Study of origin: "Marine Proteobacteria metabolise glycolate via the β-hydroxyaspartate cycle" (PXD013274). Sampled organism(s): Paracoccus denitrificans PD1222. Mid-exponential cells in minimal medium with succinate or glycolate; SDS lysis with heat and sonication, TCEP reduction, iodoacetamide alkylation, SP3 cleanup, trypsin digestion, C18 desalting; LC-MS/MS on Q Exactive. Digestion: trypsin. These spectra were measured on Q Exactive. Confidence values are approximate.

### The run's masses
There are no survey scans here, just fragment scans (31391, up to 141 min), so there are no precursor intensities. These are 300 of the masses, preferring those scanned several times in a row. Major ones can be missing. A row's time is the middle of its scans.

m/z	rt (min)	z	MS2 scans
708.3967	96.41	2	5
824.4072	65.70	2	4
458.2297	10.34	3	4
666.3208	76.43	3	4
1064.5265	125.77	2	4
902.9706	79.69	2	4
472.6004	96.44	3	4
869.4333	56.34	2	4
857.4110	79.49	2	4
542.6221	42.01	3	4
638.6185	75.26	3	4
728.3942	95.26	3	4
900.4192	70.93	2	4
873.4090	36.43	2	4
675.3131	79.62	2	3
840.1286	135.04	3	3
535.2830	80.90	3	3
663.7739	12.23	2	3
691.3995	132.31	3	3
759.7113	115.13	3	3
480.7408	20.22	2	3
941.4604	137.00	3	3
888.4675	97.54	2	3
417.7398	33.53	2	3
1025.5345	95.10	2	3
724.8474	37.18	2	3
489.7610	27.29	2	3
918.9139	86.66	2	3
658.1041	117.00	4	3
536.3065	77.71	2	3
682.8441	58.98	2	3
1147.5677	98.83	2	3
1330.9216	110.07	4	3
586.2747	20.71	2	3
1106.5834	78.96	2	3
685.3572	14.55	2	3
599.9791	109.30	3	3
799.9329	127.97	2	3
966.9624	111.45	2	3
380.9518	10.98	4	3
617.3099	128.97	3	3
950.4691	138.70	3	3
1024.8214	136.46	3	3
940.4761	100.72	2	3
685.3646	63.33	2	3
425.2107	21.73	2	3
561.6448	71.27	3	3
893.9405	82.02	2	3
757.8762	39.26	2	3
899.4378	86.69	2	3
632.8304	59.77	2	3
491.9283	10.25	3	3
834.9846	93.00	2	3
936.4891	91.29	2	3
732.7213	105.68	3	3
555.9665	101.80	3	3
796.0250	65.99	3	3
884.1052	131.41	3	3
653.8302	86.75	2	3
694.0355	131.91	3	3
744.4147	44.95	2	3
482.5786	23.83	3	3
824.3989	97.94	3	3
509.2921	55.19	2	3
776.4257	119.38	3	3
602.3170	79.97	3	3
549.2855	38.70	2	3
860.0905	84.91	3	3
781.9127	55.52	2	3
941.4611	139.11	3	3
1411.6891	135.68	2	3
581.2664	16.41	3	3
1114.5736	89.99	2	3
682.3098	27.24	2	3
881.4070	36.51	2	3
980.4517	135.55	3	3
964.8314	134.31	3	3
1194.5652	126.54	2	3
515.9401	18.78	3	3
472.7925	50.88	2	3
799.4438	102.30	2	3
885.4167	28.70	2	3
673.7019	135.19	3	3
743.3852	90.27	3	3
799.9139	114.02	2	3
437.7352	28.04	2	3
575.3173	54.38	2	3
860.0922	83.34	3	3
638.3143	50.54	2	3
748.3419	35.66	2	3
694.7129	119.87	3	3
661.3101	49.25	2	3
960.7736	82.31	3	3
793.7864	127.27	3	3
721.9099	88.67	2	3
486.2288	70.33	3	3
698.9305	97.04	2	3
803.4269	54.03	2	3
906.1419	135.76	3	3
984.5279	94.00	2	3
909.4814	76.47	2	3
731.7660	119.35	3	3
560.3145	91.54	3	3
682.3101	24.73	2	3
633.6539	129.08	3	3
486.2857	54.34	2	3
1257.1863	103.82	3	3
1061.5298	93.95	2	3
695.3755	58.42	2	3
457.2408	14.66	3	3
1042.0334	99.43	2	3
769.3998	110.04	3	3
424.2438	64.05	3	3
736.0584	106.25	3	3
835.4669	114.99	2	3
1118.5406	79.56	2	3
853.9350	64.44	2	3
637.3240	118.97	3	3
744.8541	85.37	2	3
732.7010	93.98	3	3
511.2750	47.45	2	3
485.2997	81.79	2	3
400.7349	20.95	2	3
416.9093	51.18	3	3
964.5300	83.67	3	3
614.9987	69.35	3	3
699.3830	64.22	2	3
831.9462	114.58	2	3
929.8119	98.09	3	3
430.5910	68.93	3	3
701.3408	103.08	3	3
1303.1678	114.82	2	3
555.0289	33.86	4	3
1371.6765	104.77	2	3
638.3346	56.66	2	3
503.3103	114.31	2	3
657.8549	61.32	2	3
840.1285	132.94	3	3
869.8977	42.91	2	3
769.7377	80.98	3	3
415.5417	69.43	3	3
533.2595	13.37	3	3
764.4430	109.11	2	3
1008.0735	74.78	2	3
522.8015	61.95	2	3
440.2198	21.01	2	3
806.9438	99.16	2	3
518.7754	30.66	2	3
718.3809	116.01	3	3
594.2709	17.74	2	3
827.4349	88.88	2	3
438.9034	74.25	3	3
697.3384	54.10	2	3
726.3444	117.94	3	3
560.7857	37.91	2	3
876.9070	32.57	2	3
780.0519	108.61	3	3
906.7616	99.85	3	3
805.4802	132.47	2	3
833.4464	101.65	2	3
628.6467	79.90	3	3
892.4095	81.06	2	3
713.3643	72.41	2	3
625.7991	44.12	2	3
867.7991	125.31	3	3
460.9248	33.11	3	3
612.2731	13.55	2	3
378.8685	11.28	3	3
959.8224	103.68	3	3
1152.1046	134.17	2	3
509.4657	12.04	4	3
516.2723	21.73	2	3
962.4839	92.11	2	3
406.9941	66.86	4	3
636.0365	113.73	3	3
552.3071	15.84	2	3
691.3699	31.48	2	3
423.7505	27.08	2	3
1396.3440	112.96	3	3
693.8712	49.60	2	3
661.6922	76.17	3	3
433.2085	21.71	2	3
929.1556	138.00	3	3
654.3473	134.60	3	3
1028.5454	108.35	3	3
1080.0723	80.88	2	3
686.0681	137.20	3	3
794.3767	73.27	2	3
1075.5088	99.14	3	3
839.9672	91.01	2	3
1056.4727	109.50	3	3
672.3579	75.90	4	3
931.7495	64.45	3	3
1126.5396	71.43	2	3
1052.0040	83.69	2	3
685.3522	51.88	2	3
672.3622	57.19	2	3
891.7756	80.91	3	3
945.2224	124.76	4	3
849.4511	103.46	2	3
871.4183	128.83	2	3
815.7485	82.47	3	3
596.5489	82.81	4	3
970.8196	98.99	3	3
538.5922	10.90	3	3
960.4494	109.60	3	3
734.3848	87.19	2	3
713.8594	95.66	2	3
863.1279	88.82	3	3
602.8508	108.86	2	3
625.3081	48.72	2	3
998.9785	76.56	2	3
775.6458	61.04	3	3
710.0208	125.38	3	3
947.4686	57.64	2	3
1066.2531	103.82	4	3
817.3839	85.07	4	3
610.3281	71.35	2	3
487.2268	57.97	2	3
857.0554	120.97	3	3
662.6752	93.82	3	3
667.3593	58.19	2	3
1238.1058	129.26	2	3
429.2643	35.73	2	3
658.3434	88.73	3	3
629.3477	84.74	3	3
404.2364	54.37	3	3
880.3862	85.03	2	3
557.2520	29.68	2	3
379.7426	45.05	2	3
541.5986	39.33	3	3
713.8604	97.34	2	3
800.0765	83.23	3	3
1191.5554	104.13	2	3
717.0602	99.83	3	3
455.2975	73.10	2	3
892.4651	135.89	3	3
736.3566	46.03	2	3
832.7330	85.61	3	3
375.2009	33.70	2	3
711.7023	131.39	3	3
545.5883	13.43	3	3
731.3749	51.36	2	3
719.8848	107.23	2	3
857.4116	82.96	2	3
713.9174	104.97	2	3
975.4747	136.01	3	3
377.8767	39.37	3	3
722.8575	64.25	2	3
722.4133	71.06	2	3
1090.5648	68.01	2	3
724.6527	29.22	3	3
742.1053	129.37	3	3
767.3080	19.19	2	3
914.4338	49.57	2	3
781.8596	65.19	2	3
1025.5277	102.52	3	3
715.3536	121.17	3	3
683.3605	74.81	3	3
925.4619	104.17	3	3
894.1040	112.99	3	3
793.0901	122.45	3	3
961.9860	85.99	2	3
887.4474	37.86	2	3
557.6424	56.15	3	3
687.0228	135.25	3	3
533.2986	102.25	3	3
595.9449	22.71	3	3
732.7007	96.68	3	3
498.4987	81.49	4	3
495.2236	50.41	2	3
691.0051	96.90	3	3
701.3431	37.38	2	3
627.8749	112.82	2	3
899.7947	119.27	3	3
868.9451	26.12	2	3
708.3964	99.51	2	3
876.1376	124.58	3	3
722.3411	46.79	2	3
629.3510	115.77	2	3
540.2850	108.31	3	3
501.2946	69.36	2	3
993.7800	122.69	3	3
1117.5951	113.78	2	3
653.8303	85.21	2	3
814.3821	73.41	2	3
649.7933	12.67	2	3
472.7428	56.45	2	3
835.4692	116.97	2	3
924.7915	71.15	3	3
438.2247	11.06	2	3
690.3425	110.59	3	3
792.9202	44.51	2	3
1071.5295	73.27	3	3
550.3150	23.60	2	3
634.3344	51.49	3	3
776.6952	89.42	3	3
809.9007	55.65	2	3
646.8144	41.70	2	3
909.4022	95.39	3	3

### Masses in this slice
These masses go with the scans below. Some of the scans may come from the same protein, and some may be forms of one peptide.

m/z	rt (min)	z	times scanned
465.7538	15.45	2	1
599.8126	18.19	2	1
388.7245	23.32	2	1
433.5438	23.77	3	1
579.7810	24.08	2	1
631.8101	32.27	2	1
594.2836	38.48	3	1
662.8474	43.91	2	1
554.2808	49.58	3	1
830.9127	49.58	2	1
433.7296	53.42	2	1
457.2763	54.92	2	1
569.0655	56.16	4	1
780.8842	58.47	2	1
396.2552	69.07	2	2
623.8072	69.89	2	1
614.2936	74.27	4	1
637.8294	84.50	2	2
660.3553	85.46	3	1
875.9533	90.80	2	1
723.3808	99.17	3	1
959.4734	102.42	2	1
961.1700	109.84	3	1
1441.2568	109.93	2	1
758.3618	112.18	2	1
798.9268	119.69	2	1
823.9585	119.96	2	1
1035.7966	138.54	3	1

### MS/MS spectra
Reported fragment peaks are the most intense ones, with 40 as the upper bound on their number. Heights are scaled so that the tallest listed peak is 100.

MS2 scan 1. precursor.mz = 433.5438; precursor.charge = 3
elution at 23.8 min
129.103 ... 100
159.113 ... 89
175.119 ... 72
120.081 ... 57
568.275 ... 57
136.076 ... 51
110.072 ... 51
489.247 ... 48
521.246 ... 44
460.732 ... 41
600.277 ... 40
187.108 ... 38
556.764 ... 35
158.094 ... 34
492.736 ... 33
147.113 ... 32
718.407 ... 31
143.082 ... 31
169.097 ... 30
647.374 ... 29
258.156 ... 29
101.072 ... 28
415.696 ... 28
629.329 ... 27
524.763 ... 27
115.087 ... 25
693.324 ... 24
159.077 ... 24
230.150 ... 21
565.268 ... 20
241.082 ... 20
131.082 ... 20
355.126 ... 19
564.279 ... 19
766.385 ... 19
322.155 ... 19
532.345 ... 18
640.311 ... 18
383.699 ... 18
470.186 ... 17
Identified fragments:
y1 +R: 175.119
y2 +M(+15.99): 322.155
y4 +IE: 564.279
y5 +E: 693.324
y6++ +H: 415.696
y8++ +PG: 492.736
y9++ +G: 521.246
y10++ +A: 556.764
y11++ +S: 600.277
b2 +VS: 187.108
b10++: 489.247
y1-NH3: 158.094
y2-CH4SO: 258.156
y5-CH4SO: 629.329
y6-CH4SO: 766.385
y6-CH4SO++: 383.699
y8-CH4SO++: 460.732
y10-CH4SO++: 524.763
b2-H2O: 169.097
a2: 159.113
a3: 230.150
internal SA-CO: 131.082
internal SA: 159.077
H immonium: 110.072
Ranked matches: {"VSAGPGHEIEM(+15.99)R": "high"}
Protein: DUF1285 domain-containing protein (Pden_3900, A1B8X2)

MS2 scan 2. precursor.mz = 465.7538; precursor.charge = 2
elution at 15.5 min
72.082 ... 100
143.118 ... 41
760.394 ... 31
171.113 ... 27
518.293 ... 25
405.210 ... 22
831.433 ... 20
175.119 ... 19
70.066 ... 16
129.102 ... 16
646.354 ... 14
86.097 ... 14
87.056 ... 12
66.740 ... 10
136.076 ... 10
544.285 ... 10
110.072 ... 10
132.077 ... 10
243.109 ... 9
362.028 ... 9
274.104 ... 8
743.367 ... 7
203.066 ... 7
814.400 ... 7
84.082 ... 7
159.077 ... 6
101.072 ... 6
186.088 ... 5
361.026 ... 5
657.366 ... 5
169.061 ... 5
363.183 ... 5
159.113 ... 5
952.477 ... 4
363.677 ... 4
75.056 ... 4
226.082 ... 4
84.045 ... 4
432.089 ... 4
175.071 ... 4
Identified fragments:
y1 +R: 175.119
y3 +TE: 405.210
y4 +L: 518.293
y5 +Q: 646.354
y6 +N: 760.394
y7 +A: 831.433
b2 +VA: 171.113
y6-NH3: 743.367
y7-NH3: 814.400
a2: 143.118
internal AN: 186.088
internal NQ: 243.109
V immonium: 72.082
E-H2O immonium: 84.045
L/I immonium: 86.097
N immonium: 87.056
Q immonium: 101.072
Ranked matches: {"VANQLTER": "high"}
Protein: Transcriptional regulator, AraC family with amidase-like domain (Pden_1687, A1B2P0)

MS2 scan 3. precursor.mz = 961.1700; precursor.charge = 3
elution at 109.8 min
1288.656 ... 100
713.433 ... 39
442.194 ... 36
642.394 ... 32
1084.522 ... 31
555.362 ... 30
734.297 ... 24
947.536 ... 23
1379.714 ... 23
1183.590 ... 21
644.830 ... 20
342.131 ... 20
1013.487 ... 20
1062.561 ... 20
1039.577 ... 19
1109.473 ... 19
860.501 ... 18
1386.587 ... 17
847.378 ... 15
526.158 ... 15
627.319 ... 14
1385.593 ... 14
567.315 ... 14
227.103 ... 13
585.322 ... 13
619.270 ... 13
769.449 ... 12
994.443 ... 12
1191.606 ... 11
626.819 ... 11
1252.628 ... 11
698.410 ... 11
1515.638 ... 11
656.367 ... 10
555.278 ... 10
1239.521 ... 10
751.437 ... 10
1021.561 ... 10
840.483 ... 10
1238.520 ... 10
Identified fragments:
y5: 555.362
y6 +S: 642.394
y7 +A: 713.433
y8 +F: 860.501
y9 +S: 947.536
y10 +D: 1062.561
y11 +E: 1191.606
y12 +P: 1288.656
y12++: 644.830
b6: 585.322
b7 +L: 698.410
b8 +A: 769.449
b9 +A: 840.483
b11 +QA: 1039.577
b6-H2O: 567.315
b8-H2O: 751.437
b11-H2O: 1021.561
internal PE: 227.103
internal PED: 342.131
internal PAGTD: 442.194
internal PAGTDL: 555.278
Ranked matches: {"LATADLLAAQAPAGTDLPEDSFASPVALR": "fairly high"}
Protein: Sel1 domain protein repeat-containing protein (Pden_4745, A1BBB2)
Probably co-isolated: VPVFVGHSESVNIEFEDFLDEDEAR, 3+, precursor 960.45. Ions: y5 619.270, y6 734.297, y7 847.378, y8 994.443, y9 1109.473, y10 1238.520, b12 1252.628, y11 1385.593

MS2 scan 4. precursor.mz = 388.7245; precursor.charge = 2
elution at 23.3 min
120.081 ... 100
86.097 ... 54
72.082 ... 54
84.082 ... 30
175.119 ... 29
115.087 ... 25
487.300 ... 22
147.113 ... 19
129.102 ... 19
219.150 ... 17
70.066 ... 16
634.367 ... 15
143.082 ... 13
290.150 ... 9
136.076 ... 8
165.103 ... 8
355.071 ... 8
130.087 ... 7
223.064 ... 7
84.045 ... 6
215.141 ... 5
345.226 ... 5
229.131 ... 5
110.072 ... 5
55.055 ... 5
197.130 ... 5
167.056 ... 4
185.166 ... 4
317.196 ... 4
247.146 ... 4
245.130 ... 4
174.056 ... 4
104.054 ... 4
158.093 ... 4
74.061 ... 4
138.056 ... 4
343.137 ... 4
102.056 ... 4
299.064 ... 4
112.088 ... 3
Identified fragments:
y1 +R: 175.119
y3 +AA: 317.196
y5 +VA: 487.300
y6 +F: 634.367
b2 +AA: 143.082
b3 +F: 290.150
y1-NH3: 158.093
y2-NH3: 229.131
a2: 115.087
internal FV-CO: 219.150
internal FV: 247.146
V immonium: 72.082
R-NH3 immonium: 112.088
F immonium: 120.081
Ranked matches: {"AAFVAAAR": "very low"}
Protein: Thioesterase superfamily protein (Pden_1349, A1B1Q9), if the peptide is right

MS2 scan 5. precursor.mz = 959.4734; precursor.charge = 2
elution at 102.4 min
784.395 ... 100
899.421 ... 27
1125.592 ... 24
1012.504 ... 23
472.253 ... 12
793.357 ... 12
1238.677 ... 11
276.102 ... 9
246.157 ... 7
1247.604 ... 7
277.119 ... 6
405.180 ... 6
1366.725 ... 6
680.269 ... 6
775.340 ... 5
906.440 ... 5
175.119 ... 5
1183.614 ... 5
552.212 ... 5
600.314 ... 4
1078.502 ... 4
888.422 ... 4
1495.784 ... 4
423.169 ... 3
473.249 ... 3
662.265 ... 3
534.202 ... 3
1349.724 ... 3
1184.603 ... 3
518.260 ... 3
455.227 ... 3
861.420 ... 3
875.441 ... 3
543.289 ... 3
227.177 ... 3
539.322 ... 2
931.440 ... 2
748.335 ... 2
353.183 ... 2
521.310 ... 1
Identified fragments:
y1 +R: 175.119
y2 +A: 246.157
y4 +PE: 472.253
y5 +A: 543.289
y6 +G: 600.314
y8 +PS: 784.395
y9 +D: 899.421
y10 +L: 1012.504
y11 +L: 1125.592
y12 +L: 1238.677
y13 +Q: 1366.725
y14 +E: 1495.784
b3 +SGM: 276.102
b4 +F: 423.169
b5 +E: 552.212
b6 +Q: 680.269
b7 +L: 793.357
b8 +L: 906.440
y4-NH3: 455.227
b5-H2O: 534.202
b6-H2O: 662.265
b7-H2O: 775.340
b8-H2O: 888.422
internal LL: 227.177
internal FE: 277.119
internal FEQ: 405.180
internal FEQL: 518.260
Ranked matches: {"SGMFEQLLLDPSGAPEAR": "high"}
Protein: Uncharacterized protein (Pden_3470, A1B7P7)

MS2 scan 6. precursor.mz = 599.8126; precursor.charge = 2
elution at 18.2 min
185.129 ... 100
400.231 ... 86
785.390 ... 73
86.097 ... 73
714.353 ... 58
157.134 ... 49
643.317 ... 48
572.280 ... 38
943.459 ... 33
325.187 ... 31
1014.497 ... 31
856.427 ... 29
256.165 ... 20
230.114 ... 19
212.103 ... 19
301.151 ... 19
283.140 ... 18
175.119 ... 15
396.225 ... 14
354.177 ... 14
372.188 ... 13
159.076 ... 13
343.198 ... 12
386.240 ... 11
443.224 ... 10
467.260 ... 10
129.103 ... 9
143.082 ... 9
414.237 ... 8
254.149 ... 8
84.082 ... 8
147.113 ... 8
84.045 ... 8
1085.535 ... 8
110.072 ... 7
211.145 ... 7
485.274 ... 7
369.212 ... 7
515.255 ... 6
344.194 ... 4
Identified fragments:
y1 +R: 175.119
y4 +GPA: 400.231
y5 +D: 515.255
y6 +G: 572.280
y7 +A: 643.317
y8 +A: 714.353
y9 +A: 785.390
y11 +SA: 943.459
y12 +A: 1014.497
y13 +A: 1085.535
b2 +LA: 185.129
b3 +A: 256.165
b4 +S: 343.198
b5 +A: 414.237
b6 +A: 485.274
b4-H2O: 325.187
b5-H2O: 396.225
b6-H2O: 467.260
a2: 157.134
a5: 386.240
internal AA: 143.082
internal AS: 159.076
internal AAS-H2O: 212.103
internal AAS: 230.114
internal AASA: 301.151
L/I immonium: 86.097
Ranked matches: {"LAASAAAAGDGPAR": "high"}
Protein: Sel1 domain protein repeat-containing protein (Pden_4745, A1BBB2)

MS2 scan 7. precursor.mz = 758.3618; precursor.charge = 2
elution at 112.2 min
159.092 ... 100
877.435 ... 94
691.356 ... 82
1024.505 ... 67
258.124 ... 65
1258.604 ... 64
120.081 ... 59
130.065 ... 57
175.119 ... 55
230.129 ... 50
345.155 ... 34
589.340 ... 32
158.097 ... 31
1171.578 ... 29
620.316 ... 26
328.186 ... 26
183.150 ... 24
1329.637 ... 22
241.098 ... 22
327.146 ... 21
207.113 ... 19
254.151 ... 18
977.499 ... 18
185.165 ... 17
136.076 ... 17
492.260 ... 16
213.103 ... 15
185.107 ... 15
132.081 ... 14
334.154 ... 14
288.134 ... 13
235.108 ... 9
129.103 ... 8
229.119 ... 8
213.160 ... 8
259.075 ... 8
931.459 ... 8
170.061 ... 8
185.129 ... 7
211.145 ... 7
Identified fragments:
y1 +R: 175.119
y4 +SMV: 492.260
y5 +Q: 620.316
y6 +A: 691.356
y7 +W: 877.435
y8 +F: 1024.505
y9 +F: 1171.578
y10 +S: 1258.604
y11 +A: 1329.637
b2 +WA: 258.124
b3 +S: 345.155
b3-H2O: 327.146
a2: 230.129
internal SF-CO: 207.113
internal SF: 235.108
internal FW: 334.154
F immonium: 120.081
W immonium: 159.092
Ranked matches: {"WASFFWAQSMVR": "high"}
Protein: PKHD-type hydroxylase Pden_4677 (Pden_4677, A1BB44)

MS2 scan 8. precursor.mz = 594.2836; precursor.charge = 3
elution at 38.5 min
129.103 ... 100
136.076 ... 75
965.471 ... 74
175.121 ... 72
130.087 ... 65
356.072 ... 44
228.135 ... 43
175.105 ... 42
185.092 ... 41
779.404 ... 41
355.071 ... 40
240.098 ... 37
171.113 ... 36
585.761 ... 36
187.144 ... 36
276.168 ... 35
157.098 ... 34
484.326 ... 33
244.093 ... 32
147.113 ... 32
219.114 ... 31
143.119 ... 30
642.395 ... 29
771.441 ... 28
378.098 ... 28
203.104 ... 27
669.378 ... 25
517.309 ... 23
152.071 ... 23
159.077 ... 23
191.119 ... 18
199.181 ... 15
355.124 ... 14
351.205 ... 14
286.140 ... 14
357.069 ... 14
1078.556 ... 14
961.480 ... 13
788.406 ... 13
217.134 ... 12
Identified fragments:
y1 +R: 175.121
y4 +DVK: 517.309
y6 +FD: 779.404
y8 +GE: 965.471
y9 +I: 1078.556
b2 +TT: 203.104
b2-H2O: 185.092
a2: 175.105
Ranked matches: {"TTEQDQIGEFDDVKR": "fairly high"}
Protein: Co-chaperone DjlA N-terminal domain-containing protein (Pden_0628, A1AZP6)

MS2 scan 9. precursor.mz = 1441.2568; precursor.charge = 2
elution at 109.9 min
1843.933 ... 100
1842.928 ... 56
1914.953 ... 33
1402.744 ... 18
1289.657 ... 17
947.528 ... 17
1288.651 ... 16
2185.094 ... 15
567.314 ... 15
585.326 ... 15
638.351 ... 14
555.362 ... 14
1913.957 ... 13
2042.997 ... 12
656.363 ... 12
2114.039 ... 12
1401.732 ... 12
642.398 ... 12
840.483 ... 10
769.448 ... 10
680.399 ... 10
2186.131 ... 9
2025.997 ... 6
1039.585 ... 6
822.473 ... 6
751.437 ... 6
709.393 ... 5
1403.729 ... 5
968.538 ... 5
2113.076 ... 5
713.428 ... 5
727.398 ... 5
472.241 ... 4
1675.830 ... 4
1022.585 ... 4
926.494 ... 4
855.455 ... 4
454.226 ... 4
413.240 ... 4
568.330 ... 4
The same neutral mass as scan 3, in a different charge state and at about the same time. Shared peaks include scan 3's b8, b9, b11, y5, y6, y7, y9 and y12.
Identified fragments:
y5: 555.362
y6 +S: 642.398
y7 +A: 713.428
y9 +SF: 947.528
y12 +PED: 1288.651
y13 +L: 1401.732
y18: 1842.928
y19 +A: 1913.957
y21 +AQ: 2113.076
b5: 472.241
b6 +L: 585.326
b8 +LA: 769.448
b9 +A: 840.483
b10 +Q: 968.538
b11 +A: 1039.585
y26-H2O++: 1289.657
b5-H2O: 454.226
b6-H2O: 567.314
b7-H2O: 680.399
b8-H2O: 751.437
b9-H2O: 822.473
internal ADLL: 413.240
y13 isotope: 1402.744
y18 isotope: 1843.933
Ranked matches: {"LATADLLAAQAPAGTDLPEDSFASPVALR": "fairly high"}
Protein: Sel1 domain protein repeat-containing protein (Pden_4745, A1BBB2)

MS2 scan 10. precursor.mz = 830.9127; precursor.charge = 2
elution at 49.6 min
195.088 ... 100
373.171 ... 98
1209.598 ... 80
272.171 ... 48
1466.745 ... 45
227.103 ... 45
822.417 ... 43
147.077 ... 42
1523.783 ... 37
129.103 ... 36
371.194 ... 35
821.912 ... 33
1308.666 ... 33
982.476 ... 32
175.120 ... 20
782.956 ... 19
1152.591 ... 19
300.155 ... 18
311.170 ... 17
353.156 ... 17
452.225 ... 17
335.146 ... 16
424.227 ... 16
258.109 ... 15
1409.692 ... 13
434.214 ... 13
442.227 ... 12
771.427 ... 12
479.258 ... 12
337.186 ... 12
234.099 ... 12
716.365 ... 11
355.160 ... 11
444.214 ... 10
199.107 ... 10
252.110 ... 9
Identified fragments:
y1 +R: 175.120
y9: 982.476
y11 +GL: 1152.591
y12 +G: 1209.598
y13 +V: 1308.666
y15 +GT: 1466.745
y16 +G: 1523.783
b2 +HG: 195.088
b3 +G: 252.110
b4 +T: 353.156
b5 +V: 452.225
b3-H2O: 234.099
b4-H2O: 335.146
b5-H2O: 434.214
parent-H2O++: 821.912
parent-NH3++: 822.417
Ranked matches: {"HGGTVGGLC(+57.02)TGAYALAR": "high"}
Protein: Transcriptional regulator, AraC family with amidase-like domain (Pden_1687, A1B2P0)

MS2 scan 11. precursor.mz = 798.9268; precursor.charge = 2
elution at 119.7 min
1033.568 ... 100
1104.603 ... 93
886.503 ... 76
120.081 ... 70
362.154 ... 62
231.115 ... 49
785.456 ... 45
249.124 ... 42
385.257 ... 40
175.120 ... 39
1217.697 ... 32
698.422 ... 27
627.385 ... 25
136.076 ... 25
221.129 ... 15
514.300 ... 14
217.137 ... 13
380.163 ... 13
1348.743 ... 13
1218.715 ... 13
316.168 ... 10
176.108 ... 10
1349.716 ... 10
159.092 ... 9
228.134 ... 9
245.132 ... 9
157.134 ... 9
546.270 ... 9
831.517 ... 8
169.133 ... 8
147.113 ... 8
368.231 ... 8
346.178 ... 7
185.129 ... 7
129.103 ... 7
Identified fragments:
y1 +R: 175.120
y3 +PL: 385.257
y4 +E: 514.300
y5 +I: 627.385
y6 +A: 698.422
y7 +S: 785.456
y8 +T: 886.503
y9 +F: 1033.568
y10 +A: 1104.603
y11 +L: 1217.697
y12 +M: 1348.743
b2 +FT: 249.124
b3 +M: 380.163
y3-NH3: 368.231
b2-H2O: 231.115
b3-H2O: 362.154
a2: 221.129
internal LA-CO: 157.134
internal LA: 185.129
internal ML-CO: 217.137
internal ML: 245.132
internal MLA: 316.168
internal TML: 346.178
F immonium: 120.081
Ranked matches: {"FTMLAFTSAIEPLR": "high"}
Protein: Transcriptional regulator, AraC family with amidase-like domain (Pden_1687, A1B2P0)

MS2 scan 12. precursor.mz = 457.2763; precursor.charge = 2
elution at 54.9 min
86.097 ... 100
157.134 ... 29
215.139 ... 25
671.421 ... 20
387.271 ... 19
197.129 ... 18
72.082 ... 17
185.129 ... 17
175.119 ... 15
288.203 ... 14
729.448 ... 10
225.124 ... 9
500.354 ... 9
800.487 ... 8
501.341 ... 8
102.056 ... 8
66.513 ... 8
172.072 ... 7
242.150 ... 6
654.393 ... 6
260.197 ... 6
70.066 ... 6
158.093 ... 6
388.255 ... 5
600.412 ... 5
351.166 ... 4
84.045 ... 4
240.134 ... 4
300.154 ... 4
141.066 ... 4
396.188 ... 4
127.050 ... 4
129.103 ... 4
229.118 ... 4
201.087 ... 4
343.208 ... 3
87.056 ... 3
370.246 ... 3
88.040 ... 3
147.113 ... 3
Identified fragments:
y1 +R: 175.119
y2 +L: 288.203
y3 +V: 387.271
y4 +I: 500.354
y6 +GN: 671.421
b3 +ELG: 300.154
y1-NH3: 158.093
y3-NH3: 370.246
y6-NH3: 654.393
b2-H2O: 225.124
b4-H2O: 396.188
a1: 102.056
a2: 215.139
internal GN: 172.072
V immonium: 72.082
E-H2O immonium: 84.045
L/I immonium: 86.097
N immonium: 87.056
Ranked matches: {"ELGNIVLR": "high"}
Protein: PKHD-type hydroxylase Pden_4677 (Pden_4677, A1BB44)
Probably co-isolated: LAEVIQLK, 2+, precursor 457.29. Ions: y1 147.113, b2 185.129, y2 260.197, y3 388.255, y4 501.341, y5 600.412, y6 729.448, y7 800.487

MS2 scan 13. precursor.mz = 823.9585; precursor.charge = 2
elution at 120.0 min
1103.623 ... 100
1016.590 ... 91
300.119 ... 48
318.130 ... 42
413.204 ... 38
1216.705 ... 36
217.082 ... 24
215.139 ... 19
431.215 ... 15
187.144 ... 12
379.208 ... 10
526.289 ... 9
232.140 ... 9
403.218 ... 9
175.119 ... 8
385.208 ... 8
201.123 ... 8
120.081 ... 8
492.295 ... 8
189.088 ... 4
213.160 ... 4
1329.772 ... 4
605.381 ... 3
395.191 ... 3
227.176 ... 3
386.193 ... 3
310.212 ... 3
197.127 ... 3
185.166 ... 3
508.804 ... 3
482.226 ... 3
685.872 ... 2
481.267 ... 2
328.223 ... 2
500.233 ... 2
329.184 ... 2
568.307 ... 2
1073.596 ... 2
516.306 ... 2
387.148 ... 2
Identified fragments:
y1 +R: 175.119
y2 +G: 232.140
y3 +F: 379.208
y4 +L: 492.295
y5 +L: 605.381
y9: 1016.590
y9++: 508.804
y10 +S: 1103.623
y11 +L: 1216.705
b2 +SE: 217.082
b3 +T: 318.130
b4 +L: 431.215
b3-H2O: 300.119
b4-H2O: 413.204
b5-H2O: 526.289
a2: 189.088
a4: 403.218
internal TL-CO: 187.144
internal TL-H2O: 197.127
internal LS: 201.123
internal TL: 215.139
internal LL: 227.176
internal TLL-H2O: 310.212
internal TLL: 328.223
internal LSPS: 385.208
F immonium: 120.081
Ranked matches: {"SETLLSPSNLLLFGR": "high"}
Protein: Uncharacterized protein (Pden_3470, A1B7P7)

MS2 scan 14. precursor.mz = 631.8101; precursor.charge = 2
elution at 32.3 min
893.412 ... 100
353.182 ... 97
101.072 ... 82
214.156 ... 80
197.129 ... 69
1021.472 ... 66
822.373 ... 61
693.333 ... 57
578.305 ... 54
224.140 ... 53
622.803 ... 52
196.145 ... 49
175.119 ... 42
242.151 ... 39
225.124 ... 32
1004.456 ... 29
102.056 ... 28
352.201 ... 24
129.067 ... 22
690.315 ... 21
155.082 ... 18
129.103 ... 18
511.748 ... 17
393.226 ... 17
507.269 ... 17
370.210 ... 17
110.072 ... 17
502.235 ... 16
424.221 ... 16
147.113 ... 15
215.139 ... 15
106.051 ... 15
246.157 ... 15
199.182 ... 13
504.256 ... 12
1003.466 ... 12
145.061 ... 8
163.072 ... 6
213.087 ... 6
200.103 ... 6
Identified fragments:
y1 +R: 175.119
y2 +A: 246.157
y3 +F: 393.226
y4 +N: 507.269
y5 +A: 578.305
y6 +D: 693.333
y7 +E: 822.373
y8 +A: 893.412
y9 +Q: 1021.472
b2 +QL: 242.151
b3 +Q: 370.210
y9-H2O: 1003.466
y9-H2O++: 502.235
b2-H2O: 224.140
b2-NH3: 225.124
b3-H2O: 352.201
b3-NH3: 353.182
b4-NH3: 424.221
a1: 101.072
a2: 214.156
parent-H2O++: 622.803
internal QA: 200.103
E immonium: 102.056
Ranked matches: {"QLQAEDANFAR": "high"}
Protein: Uncharacterized protein (Pden_3470, A1B7P7)

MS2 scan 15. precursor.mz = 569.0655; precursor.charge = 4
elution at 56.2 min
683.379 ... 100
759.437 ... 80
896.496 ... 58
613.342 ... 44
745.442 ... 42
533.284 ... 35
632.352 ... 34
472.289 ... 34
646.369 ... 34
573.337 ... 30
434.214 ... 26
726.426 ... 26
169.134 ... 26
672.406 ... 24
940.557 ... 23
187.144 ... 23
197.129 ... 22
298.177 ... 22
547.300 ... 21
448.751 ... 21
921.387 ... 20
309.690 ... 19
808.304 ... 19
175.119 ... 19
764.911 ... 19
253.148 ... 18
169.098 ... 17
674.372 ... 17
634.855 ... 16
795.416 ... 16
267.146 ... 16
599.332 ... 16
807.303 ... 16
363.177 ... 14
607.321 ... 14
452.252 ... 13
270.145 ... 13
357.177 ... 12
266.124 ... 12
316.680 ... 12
Identified fragments:
y1 +R: 175.119
y4 +PVT: 472.289
y5 +T: 573.337
y6 +V: 672.406
y7 +S: 759.437
y8 +H: 896.496
y8++: 448.751
y11++ +TSL: 599.332
y12++ +A: 634.855
y13++ +P: 683.379
y14++ +Y: 764.911
b6: 547.300
b7 +V: 646.369
b8 +V: 745.442
y13-H2O++: 674.372
internal PA: 169.098
internal PV-CO: 169.134
internal PV: 197.129
internal AGH: 266.124
internal PAT: 270.145
internal VTP: 298.177
internal PATS: 357.177
internal PAGH: 363.177
internal PAGHA: 434.214
internal PAGHAV: 533.284
internal PATSLH: 607.321
Ranked matches: {"LPAGHAVVYPATSLHSVTPVTR": "high"}
Protein: PKHD-type hydroxylase Pden_4677 (Pden_4677, A1BB44)

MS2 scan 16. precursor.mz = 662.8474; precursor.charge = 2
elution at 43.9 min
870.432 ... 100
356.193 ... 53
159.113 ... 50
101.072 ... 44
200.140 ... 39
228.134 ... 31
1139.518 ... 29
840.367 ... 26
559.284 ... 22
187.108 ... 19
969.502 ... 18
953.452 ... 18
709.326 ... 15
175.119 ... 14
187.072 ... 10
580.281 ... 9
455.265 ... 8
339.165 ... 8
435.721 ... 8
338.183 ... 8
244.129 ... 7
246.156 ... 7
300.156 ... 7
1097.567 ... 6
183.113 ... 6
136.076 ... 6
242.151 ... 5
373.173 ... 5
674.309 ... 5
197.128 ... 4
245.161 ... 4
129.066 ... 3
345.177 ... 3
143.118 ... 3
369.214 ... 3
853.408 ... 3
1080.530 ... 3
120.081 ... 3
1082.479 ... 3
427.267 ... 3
Identified fragments:
y1 +R: 175.119
y2 +A: 246.156
y5 +SPE: 559.284
y6 +D: 674.309
y8 +PV: 870.432
y8++: 435.721
y9 +V: 969.502
y10 +Q: 1097.567
b2 +NL: 228.134
b3 +Q: 356.193
b4 +V: 455.265
y8-NH3: 853.408
y10-NH3: 1080.530
b3-H2O: 338.183
b3-NH3: 339.165
a2: 200.140
a4: 427.267
internal VP: 197.128
internal LQ: 242.151
Q immonium: 101.072
Ranked matches: {"NLQVPVDSPEAR": "high"}
Protein: PKHD-type hydroxylase Pden_4677 (Pden_4677, A1BB44)
Probably co-isolated: SVGELMENQYR, 2+, precursor 663.31. Ions: b2 187.108, b3 244.129, b4 373.173, y4 580.281, y5 709.326, y6 840.367, y7 953.452, y9 1139.518

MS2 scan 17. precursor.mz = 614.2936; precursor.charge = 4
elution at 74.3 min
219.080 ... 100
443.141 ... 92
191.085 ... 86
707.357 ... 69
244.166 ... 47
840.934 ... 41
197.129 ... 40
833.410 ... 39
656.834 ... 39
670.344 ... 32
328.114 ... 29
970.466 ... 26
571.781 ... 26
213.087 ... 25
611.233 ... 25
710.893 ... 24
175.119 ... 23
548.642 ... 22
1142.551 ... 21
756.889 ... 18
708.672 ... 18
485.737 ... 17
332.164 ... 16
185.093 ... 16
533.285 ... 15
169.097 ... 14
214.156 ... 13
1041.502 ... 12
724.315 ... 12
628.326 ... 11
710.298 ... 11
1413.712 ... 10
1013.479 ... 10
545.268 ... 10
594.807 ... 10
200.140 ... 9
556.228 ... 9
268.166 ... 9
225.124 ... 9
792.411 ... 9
Identified fragments:
y1 +R: 175.119
y4 +NMI: 533.285
y5 +H: 670.344
y6 +Y: 833.410
y7 +H: 970.466
y7++: 485.737
y8 +A: 1041.502
y9 +T: 1142.551
y9++: 571.781
y10++ +I: 628.326
y11++ +G: 656.834
y12 +T: 1413.712
y12++: 707.357
y13++ +V: 756.889
y14++ +A: 792.411
y15++ +P: 840.934
y18++ +DDD: 1013.479
b2 +SM: 219.080
b3 +L: 332.164
a2: 191.085
internal PA: 169.097
internal PD-CO: 185.093
internal PD: 213.087
internal PAV: 268.166
internal PDD: 328.114
internal PDDD: 443.141
internal PDDDPA: 611.233
Ranked matches: {"SMLPDDDPAVTGITAHYHNMIR": "high"}
Protein: PKHD-type hydroxylase Pden_4677 (Pden_4677, A1BB44)

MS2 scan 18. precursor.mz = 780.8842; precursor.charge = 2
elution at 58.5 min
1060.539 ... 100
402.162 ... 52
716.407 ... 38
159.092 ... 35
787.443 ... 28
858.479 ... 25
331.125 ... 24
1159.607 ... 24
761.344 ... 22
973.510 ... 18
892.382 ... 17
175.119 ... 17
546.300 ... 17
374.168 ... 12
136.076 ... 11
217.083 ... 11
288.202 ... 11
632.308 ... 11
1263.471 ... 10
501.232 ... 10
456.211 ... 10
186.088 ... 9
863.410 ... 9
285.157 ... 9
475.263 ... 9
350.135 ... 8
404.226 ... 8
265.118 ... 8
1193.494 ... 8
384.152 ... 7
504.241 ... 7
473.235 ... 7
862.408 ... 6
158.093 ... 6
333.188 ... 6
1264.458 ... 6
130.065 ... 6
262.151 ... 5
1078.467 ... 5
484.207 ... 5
Identified fragments:
y1 +R: 175.119
y2 +S: 262.151
y3 +A: 333.188
y4 +A: 404.226
y5 +A: 475.263
y6 +A: 546.300
y8 +GI: 716.407
y9 +A: 787.443
y10 +A: 858.479
y11 +D: 973.510
y12 +S: 1060.539
y13 +V: 1159.607
b2 +TD: 217.083
b3 +N: 331.125
b4 +A: 402.162
b5 +V: 501.232
y1-NH3: 158.093
b4-H2O: 384.152
b5-NH3: 484.207
a4: 374.168
a5: 473.235
internal NA: 186.088
internal NAV: 285.157
Ranked matches: {"TDNAVSDAAGIAAAASR": "high"}
Protein: DUF1285 domain-containing protein (Pden_3900, A1B8X2)
Probably co-isolated: M(+15.99)GETHEGASTMDWMEQEAER, 3+, precursor 780.98. Ions: y4 504.241, y6 761.344, y7 892.382, y8 1078.467, y9 1193.494, b12 1263.471

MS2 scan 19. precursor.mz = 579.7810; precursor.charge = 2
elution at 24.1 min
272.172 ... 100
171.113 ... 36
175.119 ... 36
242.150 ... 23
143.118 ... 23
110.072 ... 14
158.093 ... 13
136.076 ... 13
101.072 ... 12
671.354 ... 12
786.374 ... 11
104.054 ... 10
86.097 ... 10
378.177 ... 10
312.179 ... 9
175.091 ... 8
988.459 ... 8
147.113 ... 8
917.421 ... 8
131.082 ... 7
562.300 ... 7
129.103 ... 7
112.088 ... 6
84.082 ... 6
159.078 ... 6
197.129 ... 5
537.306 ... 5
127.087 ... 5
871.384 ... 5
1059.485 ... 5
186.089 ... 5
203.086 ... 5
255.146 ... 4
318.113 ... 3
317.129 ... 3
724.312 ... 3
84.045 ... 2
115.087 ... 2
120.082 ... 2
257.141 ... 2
Identified fragments:
y1 +R: 175.119
y2 +P: 272.172
y6: 671.354
y7 +D: 786.374
y8 +M: 917.421
y9 +A: 988.459
y10 +A: 1059.485
b2 +VA: 171.113
b3 +A: 242.150
y1-NH3: 158.093
y2-NH3: 255.146
a2: 143.118
internal AM-CO: 175.091
internal GQ: 186.089
internal AM: 203.086
internal AMD: 318.113
Q-NH3 immonium: 84.045
Q immonium: 101.072
M immonium: 104.054
R-NH3 immonium: 112.088
Ranked matches: {"VAAMDGQVDPR": "high"}
Protein: Co-chaperone DjlA N-terminal domain-containing protein (Pden_0628, A1AZP6)

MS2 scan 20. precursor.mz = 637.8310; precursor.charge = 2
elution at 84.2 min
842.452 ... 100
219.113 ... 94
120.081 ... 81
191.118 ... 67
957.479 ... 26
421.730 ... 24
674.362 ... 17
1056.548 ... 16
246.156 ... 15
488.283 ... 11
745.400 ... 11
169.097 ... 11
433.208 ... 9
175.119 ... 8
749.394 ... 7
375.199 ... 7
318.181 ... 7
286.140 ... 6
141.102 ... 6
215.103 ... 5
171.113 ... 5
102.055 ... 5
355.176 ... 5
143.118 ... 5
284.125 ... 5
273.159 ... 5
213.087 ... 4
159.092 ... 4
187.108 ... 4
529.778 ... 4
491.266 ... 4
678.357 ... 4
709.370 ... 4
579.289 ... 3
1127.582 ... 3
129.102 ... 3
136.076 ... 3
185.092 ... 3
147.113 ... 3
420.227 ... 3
Identified fragments:
y1 +R: 175.119
y2 +A: 246.156
y3 +E: 375.199
y4 +I: 488.283
y5 +W: 674.362
y6 +A: 745.400
y7 +P: 842.452
y7++: 421.730
y8 +D: 957.479
y9 +V: 1056.548
y10 +A: 1127.582
b2 +FA: 219.113
b3 +V: 318.181
b4 +D: 433.208
a2: 191.118
internal PA-CO: 141.102
internal AV-CO: 143.118
internal PA: 169.097
internal AV: 171.113
internal DP-CO: 185.092
internal VD-CO: 187.108
internal DP: 213.087
internal VD: 215.103
internal DPA: 284.125
internal AVD: 286.140
internal PAW: 355.176
E immonium: 102.055
F immonium: 120.081
W immonium: 159.092
Ranked matches: {"FAVDPAWIEAR": "high"}
Protein: Sel1 domain protein repeat-containing protein (Pden_4745, A1BBB2)

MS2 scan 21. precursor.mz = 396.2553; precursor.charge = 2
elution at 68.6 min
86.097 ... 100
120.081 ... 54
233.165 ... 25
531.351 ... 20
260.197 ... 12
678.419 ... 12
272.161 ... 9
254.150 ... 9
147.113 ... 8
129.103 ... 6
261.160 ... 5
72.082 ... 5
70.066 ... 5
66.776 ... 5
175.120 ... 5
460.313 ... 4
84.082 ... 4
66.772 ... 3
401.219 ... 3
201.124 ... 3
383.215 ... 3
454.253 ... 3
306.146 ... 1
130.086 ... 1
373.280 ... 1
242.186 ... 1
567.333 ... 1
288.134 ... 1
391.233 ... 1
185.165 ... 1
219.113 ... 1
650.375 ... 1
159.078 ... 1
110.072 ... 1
Identified fragments:
y1 +K: 147.113
y2 +L: 260.197
y3 +I: 373.280
y4 +S: 460.313
y5 +A: 531.351
y6 +F: 678.419
b2 +LF: 261.160
y1-H2O: 129.103
y1-NH3: 130.086
y2-H2O: 242.186
b4-H2O: 401.219
a2: 233.165
internal AS: 159.078
internal SI: 201.124
internal FA: 219.113
internal ASI-H2O: 254.150
internal ASI: 272.161
internal FAS-H2O: 288.134
internal FAS: 306.146
K-NH3 immonium: 84.082
L/I immonium: 86.097
F immonium: 120.081
Ranked matches: {"LFASILK": "high"}
Protein: DUF1285 domain-containing protein (Pden_3900, A1B8X2)

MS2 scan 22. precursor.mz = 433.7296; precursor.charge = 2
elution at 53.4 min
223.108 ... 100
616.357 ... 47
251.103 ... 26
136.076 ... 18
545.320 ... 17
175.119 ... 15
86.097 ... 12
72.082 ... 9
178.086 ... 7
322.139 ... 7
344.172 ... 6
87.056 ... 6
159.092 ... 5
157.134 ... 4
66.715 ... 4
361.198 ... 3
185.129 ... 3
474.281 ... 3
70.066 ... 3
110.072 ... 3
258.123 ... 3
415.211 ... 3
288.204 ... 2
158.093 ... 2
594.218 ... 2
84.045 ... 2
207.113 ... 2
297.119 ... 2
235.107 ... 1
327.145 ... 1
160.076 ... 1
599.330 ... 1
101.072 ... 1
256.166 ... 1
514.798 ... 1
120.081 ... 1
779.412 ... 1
Identified fragments:
y1 +R: 175.119
y2 +W: 361.198
y4 +LA: 545.320
y5 +A: 616.357
b2 +SY: 251.103
b3 +A: 322.139
y1-NH3: 158.093
y2-NH3: 344.172
y3-NH3: 415.211
y5-NH3: 599.330
a2: 223.108
internal AL-CO: 157.134
internal AL: 185.129
internal YA-CO: 207.113
internal YA: 235.107
internal ALA: 256.166
internal AW: 258.123
L/I immonium: 86.097
Y immonium: 136.076
W immonium: 159.092
Ranked matches: {"SYALAWR": "high"}
Protein: Sel1 domain protein repeat-containing protein (Pden_4745, A1BBB2)

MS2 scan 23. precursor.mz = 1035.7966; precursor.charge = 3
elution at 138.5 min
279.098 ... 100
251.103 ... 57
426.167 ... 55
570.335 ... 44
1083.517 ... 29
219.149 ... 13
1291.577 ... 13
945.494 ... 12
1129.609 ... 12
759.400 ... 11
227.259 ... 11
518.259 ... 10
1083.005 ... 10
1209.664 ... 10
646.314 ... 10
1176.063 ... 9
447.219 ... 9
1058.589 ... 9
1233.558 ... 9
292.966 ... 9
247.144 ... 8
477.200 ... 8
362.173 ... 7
Identified fragments:
y4: 447.219
y5 +A: 518.259
y6 +Q: 646.314
y7 +L: 759.400
y9 +SV: 945.494
y10 +L: 1058.589
y11 +A: 1129.609
y20++: 1083.005
y21++ +W: 1176.063
y22++ +D: 1233.558
b2 +DY: 279.098
b3 +F: 426.167
a2: 251.103
internal FV-CO: 219.149
internal FV: 247.144
internal FVD: 362.173
internal FVDD: 477.200
Ranked matches: {"DYFVDDWGYDADYVDHALSVLQANADK": "fairly high"}
Protein: Co-chaperone DjlA N-terminal domain-containing protein (Pden_0628, A1AZP6)

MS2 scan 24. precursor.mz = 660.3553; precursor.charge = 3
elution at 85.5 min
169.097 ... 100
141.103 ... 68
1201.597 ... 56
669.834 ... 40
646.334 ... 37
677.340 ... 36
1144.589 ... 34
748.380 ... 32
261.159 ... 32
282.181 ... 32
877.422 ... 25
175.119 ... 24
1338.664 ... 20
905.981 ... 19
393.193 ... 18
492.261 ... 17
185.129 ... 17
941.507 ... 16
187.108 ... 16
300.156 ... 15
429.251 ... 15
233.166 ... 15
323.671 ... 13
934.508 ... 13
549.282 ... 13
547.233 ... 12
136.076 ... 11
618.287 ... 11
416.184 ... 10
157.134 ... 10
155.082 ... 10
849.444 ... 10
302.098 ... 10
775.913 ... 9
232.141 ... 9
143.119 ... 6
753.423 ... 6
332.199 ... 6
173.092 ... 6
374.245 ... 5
Identified fragments:
y1 +R: 175.119
y3 +MS: 393.193
y4 +V: 492.261
y6 +GQ: 677.340
y7 +A: 748.380
y8 +E: 877.422
y11 +PGL: 1144.589
y12 +G: 1201.597
y13 +H: 1338.664
y13++: 669.834
y15++ +LV: 775.913
y16++ +F: 849.444
y17++ +L: 905.981
y18++ +A: 941.507
b2 +PA: 169.097
b3 +L: 282.181
b4 +F: 429.251
a2: 141.103
internal GP: 155.082
internal AL-CO: 157.134
internal AL: 185.129
internal LF-CO: 233.166
internal LF: 261.159
internal GLE: 300.156
internal ALF: 332.199
internal LFL: 374.245
Ranked matches: {"PALFLVHGPGLEAGQVMSR": "high"}
Protein: Uncharacterized protein (Pden_3470, A1B7P7)

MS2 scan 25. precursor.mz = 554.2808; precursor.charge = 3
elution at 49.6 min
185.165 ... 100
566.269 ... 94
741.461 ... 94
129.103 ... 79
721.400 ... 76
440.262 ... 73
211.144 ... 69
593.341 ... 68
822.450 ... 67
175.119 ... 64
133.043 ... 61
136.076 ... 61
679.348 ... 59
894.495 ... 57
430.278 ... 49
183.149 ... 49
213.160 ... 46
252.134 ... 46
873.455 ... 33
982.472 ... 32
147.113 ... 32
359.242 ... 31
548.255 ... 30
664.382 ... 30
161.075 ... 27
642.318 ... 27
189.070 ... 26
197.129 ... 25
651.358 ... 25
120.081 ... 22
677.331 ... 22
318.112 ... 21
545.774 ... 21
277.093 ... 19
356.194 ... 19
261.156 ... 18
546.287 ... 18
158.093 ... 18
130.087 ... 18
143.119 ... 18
Identified fragments:
y1 +R: 175.119
y3 +LA: 359.242
y4 +A: 430.278
y5 +Y: 593.341
y6 +A: 664.382
y7 +G: 721.400
y8 +T: 822.450
y9 +C(+57.02): 982.472
b7: 566.269
b8 +L: 679.348
y1-NH3: 158.093
b7-H2O: 548.255
a8: 651.358
C(cam) immonium: 133.043
Y immonium: 136.076
Ranked matches: {"HGGTVGGLC(+57.02)TGAYALAR": "high"}
Protein: Transcriptional regulator, AraC family with amidase-like domain (Pden_1687, A1B2P0)

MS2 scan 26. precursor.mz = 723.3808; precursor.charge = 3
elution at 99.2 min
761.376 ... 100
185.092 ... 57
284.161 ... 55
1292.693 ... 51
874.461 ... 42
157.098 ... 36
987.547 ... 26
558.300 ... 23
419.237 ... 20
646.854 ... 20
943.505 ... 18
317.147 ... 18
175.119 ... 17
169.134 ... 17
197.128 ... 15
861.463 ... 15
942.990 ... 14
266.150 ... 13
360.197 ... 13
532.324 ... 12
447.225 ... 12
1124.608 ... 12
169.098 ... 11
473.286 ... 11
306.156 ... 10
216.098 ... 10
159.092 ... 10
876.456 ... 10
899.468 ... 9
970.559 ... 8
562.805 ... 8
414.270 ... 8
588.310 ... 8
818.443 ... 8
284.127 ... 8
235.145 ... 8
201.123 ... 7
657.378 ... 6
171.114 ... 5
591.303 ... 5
Identified fragments:
y1 +R: 175.119
y6: 761.376
y7 +L: 874.461
y8 +I: 987.547
y9 +H: 1124.608
y9++: 562.805
y11 +PA: 1292.693
y11++: 646.854
y16++: 861.463
y17++ +Y: 942.990
b2 +SP: 185.092
b3 +V: 284.161
b4 +Y: 447.225
b9: 876.456
b12++ +PAH: 591.303
b3-H2O: 266.150
a2: 157.098
internal PA: 169.098
internal PV-CO: 169.134
internal PV: 197.128
internal PAH: 306.156
internal SSAA: 317.147
internal PAHIL: 532.324
Ranked matches: {"SPVYSSAALPAHILPPMFNR": "fairly high"}
Protein: PKHD-type hydroxylase Pden_4677 (Pden_4677, A1BB44)

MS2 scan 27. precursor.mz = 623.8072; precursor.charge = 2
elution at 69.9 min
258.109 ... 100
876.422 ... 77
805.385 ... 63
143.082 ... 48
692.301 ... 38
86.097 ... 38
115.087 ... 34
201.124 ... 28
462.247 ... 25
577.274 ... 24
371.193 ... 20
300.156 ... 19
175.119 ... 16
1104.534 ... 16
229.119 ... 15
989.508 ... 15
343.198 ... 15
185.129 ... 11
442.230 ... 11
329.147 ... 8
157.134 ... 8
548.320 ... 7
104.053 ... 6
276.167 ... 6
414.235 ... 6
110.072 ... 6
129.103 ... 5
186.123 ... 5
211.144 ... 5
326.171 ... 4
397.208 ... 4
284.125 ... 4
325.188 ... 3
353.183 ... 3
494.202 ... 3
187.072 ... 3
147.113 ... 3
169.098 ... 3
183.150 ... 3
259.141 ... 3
Identified fragments:
y1 +R: 175.119
y2 +T: 276.167
y3 +W: 462.247
y4 +D: 577.274
y5 +D: 692.301
y6 +L: 805.385
y7 +A: 876.422
y8 +L: 989.508
y9 +D: 1104.534
b2 +AA: 143.082
b3 +D: 258.109
b4 +L: 371.193
b5 +A: 442.230
y2-NH3: 259.141
b4-H2O: 353.183
a2: 115.087
a4: 343.198
a5: 414.235
internal LA-CO: 157.134
internal LA: 185.129
internal AD: 187.072
internal DL-CO: 201.124
internal DL: 229.119
internal ADL: 300.156
L/I immonium: 86.097
Ranked matches: {"AADLALDDWTR": "high"}
Protein: Sel1 domain protein repeat-containing protein (Pden_4745, A1BBB2)

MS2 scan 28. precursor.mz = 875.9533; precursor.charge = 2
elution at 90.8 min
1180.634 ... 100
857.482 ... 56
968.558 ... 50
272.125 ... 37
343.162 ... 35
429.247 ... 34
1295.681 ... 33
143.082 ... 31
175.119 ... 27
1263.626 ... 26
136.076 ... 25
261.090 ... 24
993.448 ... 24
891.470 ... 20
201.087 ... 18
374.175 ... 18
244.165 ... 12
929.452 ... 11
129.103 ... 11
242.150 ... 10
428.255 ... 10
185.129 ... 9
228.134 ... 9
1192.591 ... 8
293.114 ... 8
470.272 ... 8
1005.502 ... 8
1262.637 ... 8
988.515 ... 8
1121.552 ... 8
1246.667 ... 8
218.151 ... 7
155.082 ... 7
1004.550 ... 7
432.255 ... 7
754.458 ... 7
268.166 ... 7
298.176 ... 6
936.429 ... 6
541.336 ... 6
Identified fragments:
y1 +R: 175.119
y10: 968.558
y12 +PD: 1180.634
b2 +AA: 143.082
b3 +E: 272.125
b4 +A: 343.162
y5-NH3: 470.272
internal AL: 185.129
internal AE: 201.087
internal AAV: 242.150
Ranked matches: {"AAEALDPDPAELAAAVAR": "fairly high"}
Protein: 3-carboxy-cis,cis-muconate cycloisomerase (Pden_3496, A1B7S2)

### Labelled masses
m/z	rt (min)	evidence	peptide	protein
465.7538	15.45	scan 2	VANQLTER	Transcriptional regulator, AraC family with amidase-like domain (A1B2P0)
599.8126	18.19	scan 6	LAASAAAAGDGPAR	Sel1 domain protein repeat-containing protein (A1BBB2)
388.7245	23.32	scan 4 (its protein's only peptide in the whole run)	AAFVAAAR (only a guess)	Thioesterase superfamily protein (A1B1Q9), if the peptide is right (rests on one peptide)
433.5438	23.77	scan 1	VSAGPGHEIEM(+15.99)R	DUF1285 domain-containing protein (A1B8X2)
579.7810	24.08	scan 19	VAAMDGQVDPR	Co-chaperone DjlA N-terminal domain-containing protein (A1AZP6)
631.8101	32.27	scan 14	QLQAEDANFAR	Uncharacterized protein (A1B7P7)
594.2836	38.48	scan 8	TTEQDQIGEFDDVKR	Co-chaperone DjlA N-terminal domain-containing protein (A1AZP6)
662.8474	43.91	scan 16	NLQVPVDSPEAR	Pden_4677
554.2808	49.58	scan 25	HGGTVGGLC(+57.02)TGAYALAR	Transcriptional regulator, AraC family with amidase-like domain (A1B2P0)
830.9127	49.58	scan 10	HGGTVGGLC(+57.02)TGAYALAR	Transcriptional regulator, AraC family with amidase-like domain (A1B2P0)
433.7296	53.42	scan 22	SYALAWR	Sel1 domain protein repeat-containing protein (A1BBB2)
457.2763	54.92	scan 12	ELGNIVLR	Pden_4677
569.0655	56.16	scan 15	LPAGHAVVYPATSLHSVTPVTR	Pden_4677
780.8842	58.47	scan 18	TDNAVSDAAGIAAAASR	DUF1285 domain-containing protein (A1B8X2)
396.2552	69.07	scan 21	LFASILK	DUF1285 domain-containing protein (A1B8X2)
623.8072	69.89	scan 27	AADLALDDWTR	Sel1 domain protein repeat-containing protein (A1BBB2)
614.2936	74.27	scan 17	SMLPDDDPAVTGITAHYHNMIR	Pden_4677
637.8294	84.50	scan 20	FAVDPAWIEAR	Sel1 domain protein repeat-containing protein (A1BBB2)
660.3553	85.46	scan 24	PALFLVHGPGLEAGQVMSR	Uncharacterized protein (A1B7P7)
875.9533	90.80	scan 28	AAEALDPDPAELAAAVAR	3-carboxy-cis,cis-muconate cycloisomerase (A1B7S2)
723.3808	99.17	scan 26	SPVYSSAALPAHILPPMFNR	Pden_4677
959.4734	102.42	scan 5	SGMFEQLLLDPSGAPEAR	Uncharacterized protein (A1B7P7)
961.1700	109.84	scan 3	LATADLLAAQAPAGTDLPEDSFASPVALR	Sel1 domain protein repeat-containing protein (A1BBB2)
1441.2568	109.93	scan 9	LATADLLAAQAPAGTDLPEDSFASPVALR	Sel1 domain protein repeat-containing protein (A1BBB2)
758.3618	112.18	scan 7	WASFFWAQSMVR	Pden_4677
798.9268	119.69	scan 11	FTMLAFTSAIEPLR	Transcriptional regulator, AraC family with amidase-like domain (A1B2P0)
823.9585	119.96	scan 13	SETLLSPSNLLLFGR	Uncharacterized protein (A1B7P7)
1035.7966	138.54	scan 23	DYFVDDWGYDADYVDHALSVLQANADK	Co-chaperone DjlA N-terminal domain-containing protein (A1AZP6)

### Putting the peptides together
- Scans 1, 18 and 21: 3 peptides of DUF1285 domain-containing protein (Pden_3900, A1B8X2). These scans cover residues 5-21, 66-72 and 117-128 of its 181 residues.
- Scans 2, 10, 11 and 25: 3 peptides of Transcriptional regulator, AraC family with amidase-like domain (Pden_1687, A1B2P0). These scans cover residues 40-61 and 125-141 of its 345 residues.
- Scans 3, 6, 9, 20, 22 and 27: 5 peptides of Sel1 domain protein repeat-containing protein (Pden_4745, A1BBB2). These scans cover residues 411-439, 454-474, 484-494 and 497-507 of its 519 residues.
- Scans 5, 13, 14 and 24: 4 peptides of Uncharacterized protein (Pden_3470, A1B7P7). These scans cover residues 2-16, 54-64, 80-98 and 144-161 of its 181 residues.
- Scans 7, 12, 15, 16, 17 and 26: 6 peptides of PKHD-type hydroxylase Pden_4677 (Pden_4677, A1BB44). These scans cover residues 43-62, 67-86, 145-166, 170-181 and 201-222 of its 227 residues.
- Scans 8, 19 and 23: 3 peptides of Co-chaperone DjlA N-terminal domain-containing protein (Pden_0628, A1AZP6). These scans cover residues 2-16, 148-158 and 165-191 of its 286 residues.